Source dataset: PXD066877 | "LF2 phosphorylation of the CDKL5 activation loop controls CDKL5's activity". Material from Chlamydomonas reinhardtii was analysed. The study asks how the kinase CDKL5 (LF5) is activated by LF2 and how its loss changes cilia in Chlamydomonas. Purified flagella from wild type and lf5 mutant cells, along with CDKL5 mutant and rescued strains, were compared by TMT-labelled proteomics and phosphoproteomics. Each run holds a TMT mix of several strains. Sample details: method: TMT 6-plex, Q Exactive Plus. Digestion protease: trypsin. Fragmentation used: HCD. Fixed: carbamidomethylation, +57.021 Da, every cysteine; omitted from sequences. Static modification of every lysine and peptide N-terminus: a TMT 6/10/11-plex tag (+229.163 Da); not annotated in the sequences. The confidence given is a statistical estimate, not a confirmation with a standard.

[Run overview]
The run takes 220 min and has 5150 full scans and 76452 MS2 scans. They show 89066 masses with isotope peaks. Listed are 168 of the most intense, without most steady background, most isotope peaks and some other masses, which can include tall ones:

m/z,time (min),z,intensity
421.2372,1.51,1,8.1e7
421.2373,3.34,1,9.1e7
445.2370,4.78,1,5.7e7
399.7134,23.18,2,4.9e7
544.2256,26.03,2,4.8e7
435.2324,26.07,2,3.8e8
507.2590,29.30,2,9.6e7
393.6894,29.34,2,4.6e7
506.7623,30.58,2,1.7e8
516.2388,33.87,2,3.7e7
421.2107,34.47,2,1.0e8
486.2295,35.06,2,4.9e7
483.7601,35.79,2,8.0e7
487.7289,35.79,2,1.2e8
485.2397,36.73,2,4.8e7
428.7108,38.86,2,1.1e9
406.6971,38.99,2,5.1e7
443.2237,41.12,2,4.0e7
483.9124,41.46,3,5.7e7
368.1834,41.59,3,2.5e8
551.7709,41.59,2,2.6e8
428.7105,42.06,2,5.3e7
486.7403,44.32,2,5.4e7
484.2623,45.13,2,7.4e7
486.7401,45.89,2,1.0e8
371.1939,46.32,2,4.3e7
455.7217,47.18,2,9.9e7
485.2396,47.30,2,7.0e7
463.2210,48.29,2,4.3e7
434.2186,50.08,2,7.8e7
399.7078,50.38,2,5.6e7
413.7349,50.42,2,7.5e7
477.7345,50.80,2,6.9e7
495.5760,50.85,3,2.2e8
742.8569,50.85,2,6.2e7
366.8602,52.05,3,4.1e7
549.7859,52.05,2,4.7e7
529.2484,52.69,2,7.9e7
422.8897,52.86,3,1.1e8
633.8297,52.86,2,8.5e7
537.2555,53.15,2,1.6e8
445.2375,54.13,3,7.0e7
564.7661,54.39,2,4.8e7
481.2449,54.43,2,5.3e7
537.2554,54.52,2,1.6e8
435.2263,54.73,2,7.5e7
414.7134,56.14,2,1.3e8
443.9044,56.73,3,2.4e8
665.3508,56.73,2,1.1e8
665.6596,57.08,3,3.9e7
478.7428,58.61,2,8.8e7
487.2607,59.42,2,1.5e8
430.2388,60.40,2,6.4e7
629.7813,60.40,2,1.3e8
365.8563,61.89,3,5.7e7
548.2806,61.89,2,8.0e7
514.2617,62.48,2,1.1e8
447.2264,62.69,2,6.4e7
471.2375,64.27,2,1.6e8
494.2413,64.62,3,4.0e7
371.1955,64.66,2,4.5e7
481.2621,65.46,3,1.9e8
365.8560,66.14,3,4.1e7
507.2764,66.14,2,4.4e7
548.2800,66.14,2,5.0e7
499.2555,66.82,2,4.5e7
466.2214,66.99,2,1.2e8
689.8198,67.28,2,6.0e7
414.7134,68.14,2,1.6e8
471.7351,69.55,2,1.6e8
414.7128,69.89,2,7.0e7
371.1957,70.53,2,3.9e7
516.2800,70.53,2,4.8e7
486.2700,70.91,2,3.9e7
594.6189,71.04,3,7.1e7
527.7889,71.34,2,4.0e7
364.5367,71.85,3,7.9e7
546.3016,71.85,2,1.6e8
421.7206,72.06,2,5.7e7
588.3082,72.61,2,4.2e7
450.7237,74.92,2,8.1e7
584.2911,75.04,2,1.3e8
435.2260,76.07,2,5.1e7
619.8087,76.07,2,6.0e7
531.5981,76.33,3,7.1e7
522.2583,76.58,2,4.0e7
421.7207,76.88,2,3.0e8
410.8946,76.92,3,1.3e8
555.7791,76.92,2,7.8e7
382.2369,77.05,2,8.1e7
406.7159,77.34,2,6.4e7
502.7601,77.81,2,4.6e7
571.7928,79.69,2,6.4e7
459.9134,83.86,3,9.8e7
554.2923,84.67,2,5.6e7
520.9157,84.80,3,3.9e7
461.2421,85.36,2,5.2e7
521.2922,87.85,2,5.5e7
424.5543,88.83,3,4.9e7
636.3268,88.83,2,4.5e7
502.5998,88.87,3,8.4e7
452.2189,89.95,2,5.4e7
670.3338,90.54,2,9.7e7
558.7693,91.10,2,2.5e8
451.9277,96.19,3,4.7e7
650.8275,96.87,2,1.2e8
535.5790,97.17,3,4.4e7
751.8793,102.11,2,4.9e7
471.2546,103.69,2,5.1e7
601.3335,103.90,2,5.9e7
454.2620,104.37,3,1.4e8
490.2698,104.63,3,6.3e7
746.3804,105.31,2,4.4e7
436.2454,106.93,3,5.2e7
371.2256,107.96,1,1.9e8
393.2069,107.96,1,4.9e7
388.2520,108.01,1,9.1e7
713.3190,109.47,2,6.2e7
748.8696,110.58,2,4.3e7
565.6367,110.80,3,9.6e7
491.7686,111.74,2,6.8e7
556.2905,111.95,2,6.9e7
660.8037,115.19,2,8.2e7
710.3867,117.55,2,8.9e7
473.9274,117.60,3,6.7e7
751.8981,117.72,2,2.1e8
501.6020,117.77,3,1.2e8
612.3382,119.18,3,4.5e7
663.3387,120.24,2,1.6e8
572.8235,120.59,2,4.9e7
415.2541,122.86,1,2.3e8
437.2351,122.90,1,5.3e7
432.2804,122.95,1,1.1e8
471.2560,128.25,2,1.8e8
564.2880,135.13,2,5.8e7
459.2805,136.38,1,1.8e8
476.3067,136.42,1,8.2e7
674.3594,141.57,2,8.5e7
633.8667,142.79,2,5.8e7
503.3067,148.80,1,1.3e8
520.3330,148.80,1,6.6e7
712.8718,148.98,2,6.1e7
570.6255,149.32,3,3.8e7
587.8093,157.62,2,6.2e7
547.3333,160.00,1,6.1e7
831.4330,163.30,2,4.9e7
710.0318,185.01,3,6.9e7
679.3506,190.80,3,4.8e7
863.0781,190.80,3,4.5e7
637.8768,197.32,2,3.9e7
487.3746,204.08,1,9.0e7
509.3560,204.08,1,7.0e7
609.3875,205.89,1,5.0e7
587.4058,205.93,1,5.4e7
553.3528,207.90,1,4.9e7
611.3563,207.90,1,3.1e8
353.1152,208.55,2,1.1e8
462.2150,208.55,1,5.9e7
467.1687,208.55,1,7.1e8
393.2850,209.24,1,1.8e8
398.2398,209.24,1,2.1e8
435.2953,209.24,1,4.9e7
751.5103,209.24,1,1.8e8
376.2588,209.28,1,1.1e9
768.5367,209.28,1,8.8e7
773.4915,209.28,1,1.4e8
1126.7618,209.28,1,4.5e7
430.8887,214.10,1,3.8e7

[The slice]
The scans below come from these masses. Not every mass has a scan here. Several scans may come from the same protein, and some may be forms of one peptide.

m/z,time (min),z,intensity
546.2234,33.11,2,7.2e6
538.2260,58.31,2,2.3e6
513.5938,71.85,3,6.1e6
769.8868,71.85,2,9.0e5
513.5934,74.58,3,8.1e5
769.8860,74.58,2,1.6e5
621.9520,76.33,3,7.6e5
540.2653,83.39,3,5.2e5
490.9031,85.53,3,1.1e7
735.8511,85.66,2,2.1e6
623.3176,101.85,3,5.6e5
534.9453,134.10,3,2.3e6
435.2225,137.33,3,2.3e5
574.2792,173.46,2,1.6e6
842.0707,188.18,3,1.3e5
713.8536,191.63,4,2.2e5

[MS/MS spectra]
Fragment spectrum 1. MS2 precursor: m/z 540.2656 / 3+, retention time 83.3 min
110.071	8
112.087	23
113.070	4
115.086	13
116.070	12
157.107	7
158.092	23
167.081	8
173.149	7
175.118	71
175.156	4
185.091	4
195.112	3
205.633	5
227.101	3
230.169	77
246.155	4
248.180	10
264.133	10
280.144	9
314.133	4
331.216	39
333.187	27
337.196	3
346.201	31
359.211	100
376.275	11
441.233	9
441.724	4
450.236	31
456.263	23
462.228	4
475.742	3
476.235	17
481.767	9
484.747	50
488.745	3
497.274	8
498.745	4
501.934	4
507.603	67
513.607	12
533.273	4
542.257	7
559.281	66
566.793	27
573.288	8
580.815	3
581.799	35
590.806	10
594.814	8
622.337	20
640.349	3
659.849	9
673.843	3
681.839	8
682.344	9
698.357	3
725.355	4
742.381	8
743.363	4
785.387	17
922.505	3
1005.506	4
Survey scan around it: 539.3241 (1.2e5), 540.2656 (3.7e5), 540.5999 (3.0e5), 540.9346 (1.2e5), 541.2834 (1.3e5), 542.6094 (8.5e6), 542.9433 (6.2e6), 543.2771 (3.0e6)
Call: EPPS[+79.9663]PSRPESAR
Reliability: good
Close rivals: EPPSPS[+79.9663]RPESAR [speculative]
Same sequence; the site is what is uncertain.
Peak identities, assuming the first: 112.09: Imm-R-NH3 | 157.11: y1-H2O | 158.09: y1-NH3 | 167.08: PS-H2O internal | 175.12: y1 | 185.09: PS internal | 195.11: PP internal | 227.10: PE internal | 230.17: whole tag | 246.16: y2 | 280.14: y5++ | 314.13: PES internal | 331.22: a1 | 333.19: y3 | 359.21: b1 | 441.23: y8-H2O++ | 441.72: y8-NH3++ | 450.24: y8++ | 456.26: b2 | 462.23: y4 | 481.77: b7-H3PO4++ | 484.75: y9-H3PO4++ | 507.60: parent-H3PO4+++ | 533.27: y10-H3PO4++ | 542.26: y5-NH3 | 559.28: y5 | 581.80: y11-H3PO4++ | 594.81: b9-H3PO4++ | 622.34: b4-H3PO4 | 673.84: b11-H3PO4++ | 698.36: y6-NH3 | 785.39: y7-NH3

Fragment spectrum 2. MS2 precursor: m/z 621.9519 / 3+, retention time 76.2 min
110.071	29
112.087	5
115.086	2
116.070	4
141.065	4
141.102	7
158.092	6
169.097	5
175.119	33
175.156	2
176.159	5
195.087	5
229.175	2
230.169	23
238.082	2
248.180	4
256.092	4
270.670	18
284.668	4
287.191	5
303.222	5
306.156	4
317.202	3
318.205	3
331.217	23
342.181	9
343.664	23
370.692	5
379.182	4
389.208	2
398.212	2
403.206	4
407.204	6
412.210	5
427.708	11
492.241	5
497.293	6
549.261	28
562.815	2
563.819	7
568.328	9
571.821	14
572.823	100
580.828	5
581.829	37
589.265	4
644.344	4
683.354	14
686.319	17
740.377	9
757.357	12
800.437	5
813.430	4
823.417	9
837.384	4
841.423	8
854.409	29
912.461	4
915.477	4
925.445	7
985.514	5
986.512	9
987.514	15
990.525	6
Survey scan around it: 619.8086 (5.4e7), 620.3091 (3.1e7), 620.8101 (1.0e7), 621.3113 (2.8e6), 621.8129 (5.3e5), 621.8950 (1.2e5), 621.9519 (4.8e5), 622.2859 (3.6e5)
Call: TPS[+79.9663]ADGTAPAHGSTER
Reliability: good
Close rivals: T[+79.9663]PSADGTAPAHGSTER [speculative]
Same sequence; the site is what is uncertain.
Peak identities, assuming the first: 110.07: Imm-H | 112.09: Imm-R-NH3 | 141.10: AP-CO internal | 158.09: y1-NH3 | 169.10: AP internal | 175.12: y1 | 195.09: HG internal | 230.17: whole tag | 303.22: a1 | 306.16: PAH internal | 331.22: b1 | 343.66: y6++ | 379.18: y7++ | 427.71: y8++ | 492.24: y4 | 497.29: b3-H3PO4 | 549.26: y5 | 568.33: b4-H3PO4 | 683.35: b5-H3PO4 | 686.32: y6 | 740.38: b6-H3PO4 | 757.36: y7 | 837.38: y8-NH3 | 841.42: b7-H3PO4 | 854.41: y8 | 912.46: b8-H3PO4 | 925.45: y9

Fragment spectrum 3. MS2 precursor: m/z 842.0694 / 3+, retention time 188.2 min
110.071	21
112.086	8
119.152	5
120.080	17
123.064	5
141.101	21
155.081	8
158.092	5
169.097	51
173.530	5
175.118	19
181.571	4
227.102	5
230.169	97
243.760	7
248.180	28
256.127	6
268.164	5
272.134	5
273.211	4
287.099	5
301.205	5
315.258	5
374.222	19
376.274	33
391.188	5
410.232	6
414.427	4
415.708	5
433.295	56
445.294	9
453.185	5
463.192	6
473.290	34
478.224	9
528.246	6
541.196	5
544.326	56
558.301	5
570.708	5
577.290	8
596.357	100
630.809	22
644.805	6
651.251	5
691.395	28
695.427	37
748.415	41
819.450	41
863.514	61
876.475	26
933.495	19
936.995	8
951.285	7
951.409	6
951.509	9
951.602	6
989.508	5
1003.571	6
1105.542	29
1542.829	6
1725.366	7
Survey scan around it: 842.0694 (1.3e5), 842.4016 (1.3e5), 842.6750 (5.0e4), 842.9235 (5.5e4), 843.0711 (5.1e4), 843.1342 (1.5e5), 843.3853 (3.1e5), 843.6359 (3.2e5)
Call: GSVAFGAGGGDGS[+79.9663]GAGM[+15.9949]PAVYGK
Reliability: firm
Peak identities: 120.08: Imm-F | 141.10: PA-CO internal | 169.10: PA internal | 230.17: whole tag | 268.16: PAV internal | 287.10: GGGD internal | 374.22: b2 | 376.27: y1 | 433.30: y2 | 445.29: a3 | 473.29: b3 | 544.33: b4 | 596.36: y3 | 691.40: b5 | 695.43: y4 | 748.42: b6 | 819.45: b7 | 863.51: y6 | 876.48: b8 | 933.50: b9 | 1003.57: y8-CH4SO | 1105.54: b11

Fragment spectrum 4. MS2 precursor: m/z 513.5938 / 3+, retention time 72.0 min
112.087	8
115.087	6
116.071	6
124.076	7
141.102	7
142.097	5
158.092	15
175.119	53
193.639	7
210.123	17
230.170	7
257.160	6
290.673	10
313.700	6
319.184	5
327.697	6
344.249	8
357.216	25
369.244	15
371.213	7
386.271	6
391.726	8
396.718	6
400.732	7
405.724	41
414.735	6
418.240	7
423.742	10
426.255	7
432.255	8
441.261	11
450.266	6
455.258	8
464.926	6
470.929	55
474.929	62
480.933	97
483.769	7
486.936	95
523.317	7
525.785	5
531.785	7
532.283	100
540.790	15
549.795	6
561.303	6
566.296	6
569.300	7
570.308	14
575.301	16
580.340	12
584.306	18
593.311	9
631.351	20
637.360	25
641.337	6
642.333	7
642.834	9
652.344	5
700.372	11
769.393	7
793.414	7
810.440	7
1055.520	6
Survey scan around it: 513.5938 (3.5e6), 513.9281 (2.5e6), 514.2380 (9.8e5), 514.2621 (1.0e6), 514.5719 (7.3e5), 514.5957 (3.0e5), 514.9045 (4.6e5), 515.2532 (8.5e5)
Call: RPGGGSS[+79.9663]VGGGSVR
Reliability: good
Peak identities: 112.09: Imm-R-NH3 | 158.09: y1-NH3 | 175.12: y1 | 193.64: b1++ | 230.17: whole tag | 257.16: y2-NH3 | 290.67: b4-NH3++ | 319.18: b5-NH3++ | 327.70: b5++ | 371.21: b6++ | 386.27: b1 | 405.72: b7-H3PO4++ | 418.24: y4 | 455.26: b8-H3PO4++ | 480.93: parent-H3PO4+++ | 483.77: b9-H3PO4++ | 523.32: b3-NH3 | 532.28: y6 | 540.79: b11-H3PO4++ | 580.34: b4-NH3 | 584.31: b12-H3PO4++ | 631.35: y7 | 637.36: b5-NH3 | 700.37: y8-H3PO4 | 810.44: b7-H3PO4 | 1055.52: y13-H3PO4

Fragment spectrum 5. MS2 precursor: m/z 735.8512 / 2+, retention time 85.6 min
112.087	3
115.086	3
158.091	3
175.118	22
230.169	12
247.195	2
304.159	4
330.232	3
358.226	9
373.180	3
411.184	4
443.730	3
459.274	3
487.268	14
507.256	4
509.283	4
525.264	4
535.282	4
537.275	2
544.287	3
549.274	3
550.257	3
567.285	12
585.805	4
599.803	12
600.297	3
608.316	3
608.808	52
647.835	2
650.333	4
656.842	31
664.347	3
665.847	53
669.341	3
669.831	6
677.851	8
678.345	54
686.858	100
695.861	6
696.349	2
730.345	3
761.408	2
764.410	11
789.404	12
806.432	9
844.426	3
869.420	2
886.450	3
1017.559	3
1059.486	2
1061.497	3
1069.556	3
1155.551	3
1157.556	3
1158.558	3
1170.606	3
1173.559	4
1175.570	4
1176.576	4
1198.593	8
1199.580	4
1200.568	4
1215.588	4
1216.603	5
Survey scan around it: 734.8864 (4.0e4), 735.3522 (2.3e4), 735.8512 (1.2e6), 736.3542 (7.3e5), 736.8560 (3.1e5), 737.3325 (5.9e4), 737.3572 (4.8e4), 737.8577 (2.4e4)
Call: QEYRPPS[+79.9663]ER
Reliability: firm
Peak identities: 112.09: Imm-R-NH3 | 158.09: y1-NH3 | 175.12: y1 | 230.17: whole tag | 304.16: y2 | 330.23: a1 | 358.23: b1 | 373.18: y3-H3PO4 | 411.18: y6++ | 443.73: b5-NH3++ | 459.27: a2 | 487.27: b2 | 535.28: b7-H3PO4++ | 567.29: y5-H3PO4 | 599.80: b8-H3PO4++ | 650.33: b3 | 686.86: parent-H3PO4++ | 789.40: b4-NH3 | 806.43: b4 | 886.45: b5-NH3 | 1069.56: b7-H3PO4 | 1198.59: b8-H3PO4

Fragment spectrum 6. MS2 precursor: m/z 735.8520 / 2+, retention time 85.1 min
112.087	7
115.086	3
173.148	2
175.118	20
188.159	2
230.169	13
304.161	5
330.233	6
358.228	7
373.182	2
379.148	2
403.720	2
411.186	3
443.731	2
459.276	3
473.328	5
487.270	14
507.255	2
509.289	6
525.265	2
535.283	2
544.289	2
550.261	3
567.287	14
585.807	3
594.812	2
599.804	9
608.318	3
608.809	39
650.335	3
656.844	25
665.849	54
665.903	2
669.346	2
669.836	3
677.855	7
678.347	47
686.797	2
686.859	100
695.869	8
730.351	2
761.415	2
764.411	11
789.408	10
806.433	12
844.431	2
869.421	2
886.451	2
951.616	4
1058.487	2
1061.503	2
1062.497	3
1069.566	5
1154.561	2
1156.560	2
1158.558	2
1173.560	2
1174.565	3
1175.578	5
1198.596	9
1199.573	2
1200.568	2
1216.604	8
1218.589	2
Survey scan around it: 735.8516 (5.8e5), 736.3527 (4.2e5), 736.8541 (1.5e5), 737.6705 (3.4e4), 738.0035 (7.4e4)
Same precursor as scan 5. The peaks in common include that scan's b1, b2, b3, b4, y1, y2 and y6++.
Call: QEYRPPS[+79.9663]ER
Reliability: firm
Peak identities: 112.09: Imm-R-NH3 | 175.12: y1 | 230.17: whole tag | 304.16: y2 | 330.23: a1 | 358.23: b1 | 373.18: y3-H3PO4 | 403.72: b4++ | 411.19: y6++ | 443.73: b5-NH3++ | 459.28: a2 | 487.27: b2 | 535.28: b7-H3PO4++ | 567.29: y5-H3PO4 | 599.80: b8-H3PO4++ | 650.34: b3 | 686.86: parent-H3PO4++ | 789.41: b4-NH3 | 806.43: b4 | 1069.57: b7-H3PO4 | 1198.60: b8-H3PO4

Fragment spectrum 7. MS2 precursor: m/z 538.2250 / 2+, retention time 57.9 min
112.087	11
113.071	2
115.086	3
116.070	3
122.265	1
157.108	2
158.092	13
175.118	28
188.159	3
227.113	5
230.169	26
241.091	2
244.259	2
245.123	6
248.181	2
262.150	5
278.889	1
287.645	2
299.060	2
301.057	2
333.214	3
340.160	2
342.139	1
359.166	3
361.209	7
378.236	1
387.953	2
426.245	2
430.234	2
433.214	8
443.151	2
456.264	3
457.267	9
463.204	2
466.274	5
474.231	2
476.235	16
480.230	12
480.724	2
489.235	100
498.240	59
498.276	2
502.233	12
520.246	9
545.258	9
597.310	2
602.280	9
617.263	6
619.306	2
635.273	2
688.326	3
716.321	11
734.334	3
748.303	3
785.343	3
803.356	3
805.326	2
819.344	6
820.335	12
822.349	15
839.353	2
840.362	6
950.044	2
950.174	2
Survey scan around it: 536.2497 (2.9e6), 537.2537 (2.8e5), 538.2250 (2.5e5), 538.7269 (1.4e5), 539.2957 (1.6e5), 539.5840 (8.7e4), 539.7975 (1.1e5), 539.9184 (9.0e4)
Call: MDS[+79.9663]GNSR
Reliability: firm
Peak identities: 112.09: Imm-R-NH3 | 157.11: y1-H2O | 158.09: y1-NH3 | 175.12: y1 | 230.17: whole tag | 245.12: y2-NH3 | 262.15: y2 | 333.21: a1 | 359.17: y3-NH3 | 361.21: b1 | 433.21: y4 | 476.24: b2 | 489.24: parent-H3PO4++ | 502.23: y5-H3PO4 | 545.26: b3-H3PO4 | 602.28: b4-H3PO4 | 617.26: y6-H3PO4 | 716.32: b5-H3PO4 | 803.36: b6-H3PO4

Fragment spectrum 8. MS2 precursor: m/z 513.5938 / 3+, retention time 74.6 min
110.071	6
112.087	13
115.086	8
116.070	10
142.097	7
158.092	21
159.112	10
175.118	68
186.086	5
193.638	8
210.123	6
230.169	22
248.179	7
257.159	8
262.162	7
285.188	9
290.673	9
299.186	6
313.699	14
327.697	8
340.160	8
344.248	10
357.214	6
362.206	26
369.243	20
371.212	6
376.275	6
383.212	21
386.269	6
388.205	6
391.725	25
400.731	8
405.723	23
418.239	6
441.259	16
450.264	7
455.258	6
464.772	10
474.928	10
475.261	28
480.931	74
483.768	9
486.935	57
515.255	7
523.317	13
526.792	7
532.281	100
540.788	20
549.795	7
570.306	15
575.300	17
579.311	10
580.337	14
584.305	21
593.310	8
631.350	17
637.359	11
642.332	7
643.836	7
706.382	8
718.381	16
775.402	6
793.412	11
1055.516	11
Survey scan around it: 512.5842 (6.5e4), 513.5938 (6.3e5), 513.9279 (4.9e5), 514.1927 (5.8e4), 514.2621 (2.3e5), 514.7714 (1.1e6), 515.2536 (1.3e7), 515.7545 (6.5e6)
The same precursor as scan 4, but 3 min later. A modification may sit on another residue here, which would move the fragments between the two sites. Recurring here: that scan's b1, b1++, b5++, y1, y4, y6 and y7.
Call: RPGGGS[+79.9663]SVGGGSVR
Reliability: firm
Peak identities: 112.09: Imm-R-NH3 | 158.09: y1-NH3 | 175.12: y1 | 193.64: b1++ | 230.17: whole tag | 257.16: y2-NH3 | 262.16: b3-NH3++ | 290.67: b4-NH3++ | 299.19: b4++ | 327.70: b5++ | 362.21: b6-H3PO4++ | 386.27: b1 | 405.72: b7-H3PO4++ | 418.24: y4 | 455.26: b8-H3PO4++ | 475.26: y5 | 480.93: parent-H3PO4+++ | 483.77: b9-H3PO4++ | 515.26: y6-NH3 | 523.32: b3-NH3 | 532.28: y6 | 540.79: b11-H3PO4++ | 580.34: b4-NH3 | 584.31: b12-H3PO4++ | 631.35: y7 | 637.36: b5-NH3 | 718.38: y8 | 1055.52: y13-H3PO4

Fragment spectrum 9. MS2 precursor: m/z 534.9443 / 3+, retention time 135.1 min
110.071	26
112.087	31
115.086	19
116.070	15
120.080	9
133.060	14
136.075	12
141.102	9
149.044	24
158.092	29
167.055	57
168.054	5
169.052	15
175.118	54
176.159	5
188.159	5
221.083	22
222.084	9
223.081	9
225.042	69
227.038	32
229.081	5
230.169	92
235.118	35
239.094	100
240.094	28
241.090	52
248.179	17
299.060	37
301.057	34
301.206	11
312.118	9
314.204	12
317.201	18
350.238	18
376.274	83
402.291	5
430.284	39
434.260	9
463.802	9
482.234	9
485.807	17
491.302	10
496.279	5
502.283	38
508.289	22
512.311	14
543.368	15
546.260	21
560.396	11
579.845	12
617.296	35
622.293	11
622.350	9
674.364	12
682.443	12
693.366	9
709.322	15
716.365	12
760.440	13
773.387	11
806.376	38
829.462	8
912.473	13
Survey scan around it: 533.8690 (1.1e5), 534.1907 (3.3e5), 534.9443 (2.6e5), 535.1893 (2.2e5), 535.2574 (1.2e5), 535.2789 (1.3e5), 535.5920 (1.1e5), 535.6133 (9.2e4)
Call: SLLRPSAS[+79.9663]YGSR
Reliability: good
Peak identities: 112.09: Imm-R-NH3 | 136.08: Imm-Y | 158.09: y1-NH3 | 175.12: y1 | 230.17: whole tag | 317.20: b1 | 350.24: b4++ | 402.29: a2 | 430.28: b2 | 482.23: y4 | 502.28: parent-H3PO4+++ | 512.31: b8-H3PO4++ | 543.37: b3 | 622.29: y6-H3PO4 | 622.35: b10-H3PO4++ | 682.44: b4-NH3 | 709.32: y7-H3PO4 | 806.38: y8-H3PO4

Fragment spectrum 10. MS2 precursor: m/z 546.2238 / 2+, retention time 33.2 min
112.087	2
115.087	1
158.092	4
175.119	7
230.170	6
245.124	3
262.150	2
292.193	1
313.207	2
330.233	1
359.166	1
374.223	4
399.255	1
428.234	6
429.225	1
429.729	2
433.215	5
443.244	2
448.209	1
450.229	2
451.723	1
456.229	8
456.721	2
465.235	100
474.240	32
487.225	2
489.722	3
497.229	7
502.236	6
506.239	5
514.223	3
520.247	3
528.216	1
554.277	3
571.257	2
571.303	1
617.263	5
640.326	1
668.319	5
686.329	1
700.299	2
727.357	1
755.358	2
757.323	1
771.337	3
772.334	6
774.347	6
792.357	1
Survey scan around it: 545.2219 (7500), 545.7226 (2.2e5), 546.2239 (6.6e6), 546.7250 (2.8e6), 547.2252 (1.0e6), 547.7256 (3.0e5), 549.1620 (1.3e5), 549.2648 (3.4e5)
Relative to scan 7, the neutral mass is about 16.00 Da heavier. The peaks in common include scan 7's y1, y2 and y4.
Call: M[+15.9949]DS[+79.9663]GNSR
Reliability: good
Peak identities: 112.09: Imm-R-NH3 | 158.09: y1-NH3 | 175.12: y1 | 230.17: whole tag | 245.12: y2-NH3 | 262.15: y2 | 359.17: y3-NH3 | 428.23: b2-CH4SO | 433.22: y4 | 497.23: parent-H3PO4++ | 502.24: y5-H3PO4 | 514.22: parent-CH4SO++ | 617.26: y6-H3PO4

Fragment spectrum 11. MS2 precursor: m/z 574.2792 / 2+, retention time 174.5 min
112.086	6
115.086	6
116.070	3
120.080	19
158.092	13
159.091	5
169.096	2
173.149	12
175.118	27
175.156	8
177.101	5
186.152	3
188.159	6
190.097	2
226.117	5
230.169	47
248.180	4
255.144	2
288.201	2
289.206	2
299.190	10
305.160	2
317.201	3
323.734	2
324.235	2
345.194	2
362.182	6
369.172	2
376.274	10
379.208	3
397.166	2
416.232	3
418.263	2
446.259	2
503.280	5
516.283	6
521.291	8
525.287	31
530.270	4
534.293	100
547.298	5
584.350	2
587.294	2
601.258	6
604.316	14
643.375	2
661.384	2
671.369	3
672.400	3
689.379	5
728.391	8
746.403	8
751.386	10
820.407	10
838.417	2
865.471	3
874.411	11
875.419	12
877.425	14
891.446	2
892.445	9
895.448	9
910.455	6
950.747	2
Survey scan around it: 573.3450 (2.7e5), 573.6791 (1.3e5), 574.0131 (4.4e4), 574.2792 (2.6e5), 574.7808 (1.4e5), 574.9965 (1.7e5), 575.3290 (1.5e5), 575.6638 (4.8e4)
Call: S[+79.9663]FGPAGFR
Reliability: firm
Peak identities: 112.09: Imm-R-NH3 | 120.08: Imm-F | 158.09: y1-NH3 | 175.12: y1 | 226.12: GPA internal | 230.17: whole tag | 305.16: y2-NH3 | 362.18: y3-NH3 | 369.17: a1 | 379.21: y3 | 397.17: b1 | 446.26: b2-H3PO4 | 503.28: b3-H3PO4 | 525.29: parent-H3PO4++ | 530.27: y5-NH3 | 547.30: y5 | 587.29: y6-NH3 | 601.26: b3 | 604.32: y6 | 671.37: b5-H3PO4 | 728.39: b6-H3PO4 | 751.39: y7

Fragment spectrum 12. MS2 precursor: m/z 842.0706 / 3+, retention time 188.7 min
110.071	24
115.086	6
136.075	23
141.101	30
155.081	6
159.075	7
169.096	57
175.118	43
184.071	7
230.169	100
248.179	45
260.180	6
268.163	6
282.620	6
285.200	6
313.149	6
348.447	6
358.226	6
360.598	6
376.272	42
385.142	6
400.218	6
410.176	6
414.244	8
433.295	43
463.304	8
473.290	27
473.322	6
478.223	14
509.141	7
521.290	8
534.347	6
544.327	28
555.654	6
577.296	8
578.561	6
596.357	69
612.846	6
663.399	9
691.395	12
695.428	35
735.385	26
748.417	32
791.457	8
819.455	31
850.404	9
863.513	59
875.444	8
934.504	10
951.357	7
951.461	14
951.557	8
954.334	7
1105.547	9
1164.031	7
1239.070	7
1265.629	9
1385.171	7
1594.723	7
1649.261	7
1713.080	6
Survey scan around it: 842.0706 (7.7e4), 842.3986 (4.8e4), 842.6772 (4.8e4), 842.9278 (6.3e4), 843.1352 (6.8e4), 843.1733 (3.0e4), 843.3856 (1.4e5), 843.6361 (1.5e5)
The same precursor as scan 3. Recurring here: scan 3's b6, b7, b11, y1, y2, y3, y4 and y6.
Call: GSVAFGAGGGDGS[+79.9663]GAGM[+15.9949]PAVYGK
Reliability: firm
Peak identities: 136.08: Imm-Y | 230.17: whole tag | 268.16: PAV internal | 376.27: y1 | 433.30: y2 | 473.29: b3 | 544.33: b4 | 596.36: y3 | 663.40: a5 | 691.40: b5 | 695.43: y4 | 748.42: b6 | 791.46: a7 | 819.46: b7 | 863.51: y6 | 1105.55: b11

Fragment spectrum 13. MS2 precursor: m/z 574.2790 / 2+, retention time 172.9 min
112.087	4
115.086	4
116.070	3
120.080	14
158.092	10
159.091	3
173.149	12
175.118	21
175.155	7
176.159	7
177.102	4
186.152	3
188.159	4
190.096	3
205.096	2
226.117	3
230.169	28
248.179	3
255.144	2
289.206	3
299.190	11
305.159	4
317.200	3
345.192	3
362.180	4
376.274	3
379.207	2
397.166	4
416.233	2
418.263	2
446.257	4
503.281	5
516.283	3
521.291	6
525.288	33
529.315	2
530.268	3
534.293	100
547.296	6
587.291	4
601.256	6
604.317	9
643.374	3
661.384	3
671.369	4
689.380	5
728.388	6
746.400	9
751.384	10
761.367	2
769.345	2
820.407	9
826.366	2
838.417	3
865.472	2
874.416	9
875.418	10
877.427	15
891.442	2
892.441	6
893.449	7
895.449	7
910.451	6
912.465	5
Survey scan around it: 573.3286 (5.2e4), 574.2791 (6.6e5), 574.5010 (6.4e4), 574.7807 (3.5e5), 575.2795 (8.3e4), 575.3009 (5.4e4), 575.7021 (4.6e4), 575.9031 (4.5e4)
Same precursor as scan 11, but 2 min earlier. The peaks in common include that scan's b1, b3, y1, y3, y5, y6 and y7.
Call: S[+79.9663]FGPAGFR
Reliability: firm
Peak identities: 112.09: Imm-R-NH3 | 120.08: Imm-F | 158.09: y1-NH3 | 175.12: y1 | 226.12: GPA internal | 230.17: whole tag | 305.16: y2-NH3 | 362.18: y3-NH3 | 379.21: y3 | 397.17: b1 | 446.26: b2-H3PO4 | 503.28: b3-H3PO4 | 525.29: parent-H3PO4++ | 530.27: y5-NH3 | 547.30: y5 | 587.29: y6-NH3 | 601.26: b3 | 604.32: y6 | 671.37: b5-H3PO4 | 728.39: b6-H3PO4 | 751.38: y7 | 769.35: b5 | 826.37: b6

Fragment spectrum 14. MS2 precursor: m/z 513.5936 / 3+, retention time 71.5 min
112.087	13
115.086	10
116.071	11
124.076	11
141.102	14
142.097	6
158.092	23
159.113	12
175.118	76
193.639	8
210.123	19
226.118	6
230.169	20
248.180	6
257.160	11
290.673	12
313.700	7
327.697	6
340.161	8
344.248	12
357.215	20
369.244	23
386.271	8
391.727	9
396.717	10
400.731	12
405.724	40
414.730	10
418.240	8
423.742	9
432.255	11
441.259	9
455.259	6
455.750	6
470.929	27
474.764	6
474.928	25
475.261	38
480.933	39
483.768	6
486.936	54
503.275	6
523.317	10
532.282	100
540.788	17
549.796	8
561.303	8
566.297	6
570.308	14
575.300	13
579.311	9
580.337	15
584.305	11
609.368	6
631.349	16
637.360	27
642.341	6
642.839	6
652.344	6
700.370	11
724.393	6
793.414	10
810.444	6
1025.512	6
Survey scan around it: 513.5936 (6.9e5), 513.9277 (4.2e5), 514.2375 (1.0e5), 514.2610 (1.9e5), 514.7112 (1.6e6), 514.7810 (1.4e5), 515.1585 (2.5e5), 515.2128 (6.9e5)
Same precursor as scan 4. Shared peaks include scan 4's b1, b1++, b5++, y1, y4, y6 and y7.
Call: RPGGGSS[+79.9663]VGGGSVR
Reliability: good
Close rivals: RPGGGS[+79.9663]SVGGGSVR [speculative]
Same sequence; the site is what is uncertain.
Peak identities, assuming the first: 112.09: Imm-R-NH3 | 158.09: y1-NH3 | 175.12: y1 | 193.64: b1++ | 230.17: whole tag | 257.16: y2-NH3 | 290.67: b4-NH3++ | 327.70: b5++ | 386.27: b1 | 405.72: b7-H3PO4++ | 418.24: y4 | 455.26: b8-H3PO4++ | 475.26: y5 | 480.93: parent-H3PO4+++ | 483.77: b9-H3PO4++ | 523.32: b3-NH3 | 532.28: y6 | 540.79: b11-H3PO4++ | 580.34: b4-NH3 | 584.31: b12-H3PO4++ | 631.35: y7 | 637.36: b5-NH3 | 700.37: y8-H3PO4 | 724.39: b6-NH3 | 810.44: b7-H3PO4

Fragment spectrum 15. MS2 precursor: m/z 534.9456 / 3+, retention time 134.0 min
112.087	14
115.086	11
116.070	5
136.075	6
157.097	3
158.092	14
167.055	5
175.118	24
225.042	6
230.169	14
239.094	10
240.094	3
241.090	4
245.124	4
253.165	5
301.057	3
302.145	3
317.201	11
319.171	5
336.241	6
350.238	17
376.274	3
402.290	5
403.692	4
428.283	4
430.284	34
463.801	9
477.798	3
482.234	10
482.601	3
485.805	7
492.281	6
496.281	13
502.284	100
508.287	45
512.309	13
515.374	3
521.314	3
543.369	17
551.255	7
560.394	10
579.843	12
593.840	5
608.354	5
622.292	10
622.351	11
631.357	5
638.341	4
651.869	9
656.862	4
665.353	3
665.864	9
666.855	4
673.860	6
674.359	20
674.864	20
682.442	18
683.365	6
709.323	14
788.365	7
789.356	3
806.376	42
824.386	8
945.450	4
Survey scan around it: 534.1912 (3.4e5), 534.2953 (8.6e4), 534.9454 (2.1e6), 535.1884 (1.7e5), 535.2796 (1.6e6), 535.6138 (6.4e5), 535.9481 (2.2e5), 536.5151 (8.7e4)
Same precursor as scan 9. Shared peaks include that scan's b1, b2, b3, b4++, y1 and y4.
Call: SLLRPSAS[+79.9663]YGSR
Reliability: firm
Peak identities: 112.09: Imm-R-NH3 | 136.08: Imm-Y | 158.09: y1-NH3 | 175.12: y1 | 230.17: whole tag | 245.12: y2-NH3 | 302.15: y3-NH3 | 317.20: b1 | 319.17: y3 | 350.24: b4++ | 402.29: a2 | 403.69: y8-H3PO4++ | 430.28: b2 | 477.80: b7++ | 482.23: y4 | 502.28: parent-H3PO4+++ | 512.31: b8-H3PO4++ | 515.37: a3 | 543.37: b3 | 551.26: y5-H3PO4 | 593.84: b9-H3PO4++ | 622.29: y6-H3PO4 | 622.35: b10-H3PO4++ | 665.86: b11-H3PO4++ | 682.44: b4-NH3 | 709.32: y7-H3PO4 | 806.38: y8-H3PO4

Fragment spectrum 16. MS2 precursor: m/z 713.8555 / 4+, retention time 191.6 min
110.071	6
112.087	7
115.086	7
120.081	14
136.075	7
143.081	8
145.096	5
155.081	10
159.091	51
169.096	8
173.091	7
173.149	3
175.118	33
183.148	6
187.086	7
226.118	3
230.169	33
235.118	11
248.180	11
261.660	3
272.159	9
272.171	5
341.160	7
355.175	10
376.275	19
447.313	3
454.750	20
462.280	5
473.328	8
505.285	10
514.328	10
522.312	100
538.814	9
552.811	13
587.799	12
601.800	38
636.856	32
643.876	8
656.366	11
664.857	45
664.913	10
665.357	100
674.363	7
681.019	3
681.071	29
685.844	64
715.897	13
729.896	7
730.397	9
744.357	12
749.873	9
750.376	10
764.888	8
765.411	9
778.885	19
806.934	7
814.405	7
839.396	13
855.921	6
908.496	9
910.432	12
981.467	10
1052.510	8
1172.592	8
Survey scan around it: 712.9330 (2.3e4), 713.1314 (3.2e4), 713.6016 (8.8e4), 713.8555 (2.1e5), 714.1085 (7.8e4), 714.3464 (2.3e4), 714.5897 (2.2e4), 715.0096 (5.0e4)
Call: QRPPMS[+79.9663]PVPAWATAAAASDDPHLR at M+1
Reliability: firm
Peak identities: 110.07: Imm-H | 112.09: Imm-R-NH3 | 115.09: AA-CO internal | 143.08: AA internal | 145.10: AT-CO internal | 155.08: AT-H2O internal | 159.09: Imm-W | 169.10: PA internal | 173.09: AT internal | 175.12: y1 | 230.17: whole tag | 235.12: PH internal | 261.66: y4++ | 355.18: PAW internal | 454.75: b6-H3PO4++ | 505.29: y4-NH3 | 514.33: b2 | 522.31: y4 | 552.81: b8-H3PO4++ | 601.80: b8++ | 636.86: b10-H3PO4++ | 685.84: b10++ | 729.90: b11-H3PO4++ | 730.40: b11-H3PO4++ 13C | 765.41: b12-H3PO4++ | 778.89: b11++ | 814.41: b12++ | 839.40: y7 | 855.92: b13-H2O++ | 908.50: b6-H3PO4 | 910.43: y8 | 981.47: y9 | 1052.51: y10

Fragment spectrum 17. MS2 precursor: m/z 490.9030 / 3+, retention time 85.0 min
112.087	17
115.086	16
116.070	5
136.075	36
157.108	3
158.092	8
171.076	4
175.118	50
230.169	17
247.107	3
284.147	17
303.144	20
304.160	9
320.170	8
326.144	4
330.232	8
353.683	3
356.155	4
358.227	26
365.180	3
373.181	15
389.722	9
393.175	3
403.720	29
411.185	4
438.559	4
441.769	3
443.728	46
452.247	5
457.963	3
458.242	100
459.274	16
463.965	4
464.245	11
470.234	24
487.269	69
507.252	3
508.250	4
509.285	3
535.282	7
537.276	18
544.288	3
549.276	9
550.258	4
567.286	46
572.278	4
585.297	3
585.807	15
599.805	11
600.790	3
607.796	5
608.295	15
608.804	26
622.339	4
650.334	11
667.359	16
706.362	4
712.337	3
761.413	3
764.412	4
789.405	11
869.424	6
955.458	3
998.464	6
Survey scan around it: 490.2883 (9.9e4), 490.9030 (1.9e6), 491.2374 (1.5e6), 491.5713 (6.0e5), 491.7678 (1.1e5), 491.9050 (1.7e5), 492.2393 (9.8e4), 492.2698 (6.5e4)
Same neutral mass as scan 5, at another charge. Shared peaks include that scan's b1, b2, b3, y1, y2 and y6++.
Call: QEYRPPS[+79.9663]ER
Reliability: firm
Peak identities: 112.09: Imm-R-NH3 | 136.08: Imm-Y | 157.11: y1-H2O | 158.09: y1-NH3 | 175.12: y1 | 230.17: whole tag | 284.15: y5-H3PO4++ | 304.16: y2 | 320.17: YR internal | 330.23: a1 | 358.23: b1 | 373.18: y3-H3PO4 | 403.72: b4++ | 411.19: y6++ | 443.73: b5-NH3++ | 452.25: b5++ | 458.24: parent-H3PO4+++ | 459.27: a2 | 470.23: y4-H3PO4 | 487.27: b2 | 508.25: y8-H3PO4++ | 535.28: b7-H3PO4++ | 567.29: y5-H3PO4 | 599.81: b8-H3PO4++ | 622.34: a3 | 650.33: b3 | 789.41: b4-NH3

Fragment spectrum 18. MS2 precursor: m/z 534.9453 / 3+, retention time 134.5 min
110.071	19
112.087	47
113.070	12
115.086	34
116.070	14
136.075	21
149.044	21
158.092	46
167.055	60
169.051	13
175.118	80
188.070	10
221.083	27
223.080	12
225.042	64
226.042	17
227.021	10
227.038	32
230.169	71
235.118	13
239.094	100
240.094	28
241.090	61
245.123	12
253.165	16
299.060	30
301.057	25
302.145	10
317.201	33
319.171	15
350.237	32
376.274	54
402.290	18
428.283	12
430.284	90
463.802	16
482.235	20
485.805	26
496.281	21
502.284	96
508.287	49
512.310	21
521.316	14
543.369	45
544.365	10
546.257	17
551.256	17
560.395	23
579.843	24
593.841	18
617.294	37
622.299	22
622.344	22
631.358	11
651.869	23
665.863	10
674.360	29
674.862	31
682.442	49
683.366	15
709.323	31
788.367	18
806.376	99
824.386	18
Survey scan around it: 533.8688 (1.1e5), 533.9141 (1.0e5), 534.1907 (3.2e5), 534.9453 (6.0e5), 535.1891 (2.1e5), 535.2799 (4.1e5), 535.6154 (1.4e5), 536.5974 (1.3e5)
Same precursor as scan 15. Shared peaks include scan 15's b1, b2, b3, b4++, y1, y3 and y4.
Call: SLLRPSAS[+79.9663]YGSR
Reliability: firm
Peak identities: 112.09: Imm-R-NH3 | 136.08: Imm-Y | 158.09: y1-NH3 | 175.12: y1 | 230.17: whole tag | 245.12: y2-NH3 | 302.15: y3-NH3 | 317.20: b1 | 319.17: y3 | 350.24: b4++ | 402.29: a2 | 430.28: b2 | 482.24: y4 | 502.28: parent-H3PO4+++ | 512.31: b8-H3PO4++ | 543.37: b3 | 551.26: y5-H3PO4 | 593.84: b9-H3PO4++ | 665.86: b11-H3PO4++ | 682.44: b4-NH3 | 709.32: y7-H3PO4 | 806.38: y8-H3PO4

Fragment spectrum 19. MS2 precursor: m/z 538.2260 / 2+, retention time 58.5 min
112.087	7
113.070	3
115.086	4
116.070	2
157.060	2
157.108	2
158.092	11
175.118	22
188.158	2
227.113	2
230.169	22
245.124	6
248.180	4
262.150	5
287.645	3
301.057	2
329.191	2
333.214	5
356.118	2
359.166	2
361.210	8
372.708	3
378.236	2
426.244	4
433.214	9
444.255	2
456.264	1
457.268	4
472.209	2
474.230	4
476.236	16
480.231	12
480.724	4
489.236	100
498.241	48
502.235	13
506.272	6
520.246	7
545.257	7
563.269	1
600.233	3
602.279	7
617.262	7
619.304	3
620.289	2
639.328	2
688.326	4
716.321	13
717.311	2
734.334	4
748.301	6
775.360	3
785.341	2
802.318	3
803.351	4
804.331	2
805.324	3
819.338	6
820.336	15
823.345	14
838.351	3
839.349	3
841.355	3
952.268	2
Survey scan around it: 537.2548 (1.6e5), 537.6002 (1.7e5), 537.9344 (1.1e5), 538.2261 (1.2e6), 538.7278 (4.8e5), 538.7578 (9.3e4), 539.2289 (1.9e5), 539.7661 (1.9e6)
Same precursor as scan 7. Recurring here: scan 7's b1, b2, y1, y2 and y4.
Call: MDS[+79.9663]GNSR
Reliability: firm
Peak identities: 112.09: Imm-R-NH3 | 157.11: y1-H2O | 158.09: y1-NH3 | 175.12: y1 | 230.17: whole tag | 245.12: y2-NH3 | 262.15: y2 | 333.21: a1 | 359.17: y3-NH3 | 361.21: b1 | 433.21: y4 | 476.24: b2 | 489.24: parent-H3PO4++ | 502.24: y5-H3PO4 | 545.26: b3-H3PO4 | 602.28: b4-H3PO4 | 617.26: y6-H3PO4 | 716.32: b5-H3PO4 | 803.35: b6-H3PO4

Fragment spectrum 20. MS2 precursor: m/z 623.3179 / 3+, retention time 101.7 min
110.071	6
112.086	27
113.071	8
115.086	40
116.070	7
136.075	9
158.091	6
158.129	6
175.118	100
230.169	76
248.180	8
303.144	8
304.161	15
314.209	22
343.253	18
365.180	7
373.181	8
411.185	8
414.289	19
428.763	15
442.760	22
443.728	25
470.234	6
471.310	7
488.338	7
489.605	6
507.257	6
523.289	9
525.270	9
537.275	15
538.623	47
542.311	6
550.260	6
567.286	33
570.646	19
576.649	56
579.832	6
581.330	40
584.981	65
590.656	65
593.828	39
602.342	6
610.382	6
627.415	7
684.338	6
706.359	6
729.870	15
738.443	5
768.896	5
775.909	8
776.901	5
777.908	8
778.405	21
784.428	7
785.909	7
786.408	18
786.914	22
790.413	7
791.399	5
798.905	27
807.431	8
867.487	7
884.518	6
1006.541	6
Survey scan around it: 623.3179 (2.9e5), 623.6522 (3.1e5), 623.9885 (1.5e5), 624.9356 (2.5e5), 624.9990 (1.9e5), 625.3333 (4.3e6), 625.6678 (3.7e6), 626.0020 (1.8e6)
Compared with scan 6, this peptide measures about 397.24 Da heavier. The peaks in common include that scan's y1, y2 and y6++. Shifted by that mass, divided by the ion's charge: scan 6's b2 to 884.52 (b6 here), b4++ to 602.34 (b8++ here).
Call: LAGRQEYRPPS[+79.9663]ER
Reliability: firm
Peak identities: 112.09: Imm-R-NH3 | 136.08: Imm-Y | 158.09: y1-NH3 | 175.12: y1 | 230.17: whole tag | 304.16: y2 | 314.21: b4++ | 343.25: b1 | 373.18: y3-H3PO4 | 411.19: y6++ | 414.29: b2 | 442.76: b6++ | 443.73: y7-H3PO4++ | 470.23: y4-H3PO4 | 471.31: b3 | 567.29: y5-H3PO4 | 590.66: parent-H3PO4+++ | 593.83: b8-NH3++ | 602.34: b8++ | 610.38: b4-NH3 | 627.42: b4 | 738.44: b5-NH3 | 867.49: b6-NH3 | 884.52: b6

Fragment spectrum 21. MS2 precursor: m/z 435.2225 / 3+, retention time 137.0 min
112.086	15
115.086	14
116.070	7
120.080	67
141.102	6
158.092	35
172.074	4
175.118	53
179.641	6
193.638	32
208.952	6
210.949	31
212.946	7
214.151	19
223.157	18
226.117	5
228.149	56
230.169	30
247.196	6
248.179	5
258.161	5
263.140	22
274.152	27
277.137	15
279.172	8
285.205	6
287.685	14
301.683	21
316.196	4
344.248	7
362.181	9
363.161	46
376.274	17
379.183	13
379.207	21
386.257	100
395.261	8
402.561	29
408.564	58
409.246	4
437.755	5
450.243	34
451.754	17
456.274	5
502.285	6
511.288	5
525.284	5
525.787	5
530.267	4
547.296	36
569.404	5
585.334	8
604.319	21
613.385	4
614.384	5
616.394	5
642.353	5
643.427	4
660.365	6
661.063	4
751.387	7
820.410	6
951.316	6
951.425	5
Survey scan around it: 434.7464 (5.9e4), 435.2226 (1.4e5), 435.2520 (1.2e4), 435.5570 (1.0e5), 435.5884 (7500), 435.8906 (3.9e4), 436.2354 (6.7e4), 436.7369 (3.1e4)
Relative to scan 11, this peptide measures about 156.10 Da heavier. The peaks in common include that scan's y1, y3, y5, y6 and y7.
Call: RS[+79.9663]FGPAGFR
Reliability: firm
Peak identities: 112.09: Imm-R-NH3 | 120.08: Imm-F | 158.09: y1-NH3 | 175.12: y1 | 193.64: b1++ | 226.12: GPA internal | 228.15: b2-H3PO4++ | 230.17: whole tag | 274.15: y5++ | 277.14: b2++ | 301.68: b3-H3PO4++ | 362.18: y3-NH3 | 379.18: b4++ | 379.21: y3 | 402.56: parent-H3PO4+++ | 450.24: y4 | 530.27: y5-NH3 | 547.30: y5 | 604.32: y6 | 751.39: y7 | 820.41: y8-H3PO4

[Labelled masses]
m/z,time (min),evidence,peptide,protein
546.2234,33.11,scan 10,M[+15.9949]DS[+79.9663]GNSR,EF-hand domain-containing protein (A0A2K3CSY2)
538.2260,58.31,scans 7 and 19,MDS[+79.9663]GNSR,EF-hand domain-containing protein (A0A2K3CSY2)
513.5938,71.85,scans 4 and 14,RPGGGSS[+79.9663]VGGGSVR,EF-hand domain-containing protein (A0A2K3CSY2)
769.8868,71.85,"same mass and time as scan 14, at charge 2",RPGGGSS[+79.9663]VGGGSVR (site uncertain),EF-hand domain-containing protein (A0A2K3CSY2)
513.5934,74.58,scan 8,RPGGGS[+79.9663]SVGGGSVR,EF-hand domain-containing protein (A0A2K3CSY2)
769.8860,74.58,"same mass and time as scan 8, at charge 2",RPGGGS[+79.9663]SVGGGSVR,EF-hand domain-containing protein (A0A2K3CSY2)
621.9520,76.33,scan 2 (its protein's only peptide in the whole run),TPS[+79.9663]ADGTAPAHGSTER (site uncertain),RNA polymerase I-specific transcription initiation factor RRN3 (A0A2K3DYV6) (rests on one peptide)
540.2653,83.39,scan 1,EPPS[+79.9663]PSRPESAR (site uncertain),EF-hand domain-containing protein (A0A2K3CSY2)
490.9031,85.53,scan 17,QEYRPPS[+79.9663]ER,EF-hand domain-containing protein (A0A2K3CSY2)
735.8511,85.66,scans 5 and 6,QEYRPPS[+79.9663]ER,EF-hand domain-containing protein (A0A2K3CSY2)
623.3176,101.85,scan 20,LAGRQEYRPPS[+79.9663]ER,EF-hand domain-containing protein (A0A2K3CSY2)
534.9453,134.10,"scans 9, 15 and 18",SLLRPSAS[+79.9663]YGSR,EF-hand domain-containing protein (A0A2K3CSY2)
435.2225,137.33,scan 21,RS[+79.9663]FGPAGFR,EF-hand domain-containing protein (A0A2K3CSY2)
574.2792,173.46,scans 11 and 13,S[+79.9663]FGPAGFR,EF-hand domain-containing protein (A0A2K3CSY2)
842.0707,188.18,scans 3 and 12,GSVAFGAGGGDGS[+79.9663]GAGM[+15.9949]PAVYGK,EF-hand domain-containing protein (A0A2K3CSY2)
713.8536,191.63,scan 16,QRPPMS[+79.9663]PVPAWATAAAASDDPHLR at M+1,EF-hand domain-containing protein (A0A2K3CSY2)

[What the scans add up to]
- Scans 1, 3, 4, 5, 6, 7, 8, 9, 10, 11, 12, 13, 14, 15, 16, 17, 18, 19, 20 and 21: 10 peptides of EF-hand domain-containing protein (CHLRE_16g652400v5, A0A2K3CSY2). These scans cover residues 2477-2488, 2557-2580, 2670-2694, 2743-2779 and 2842-2857 of its 2863 residues.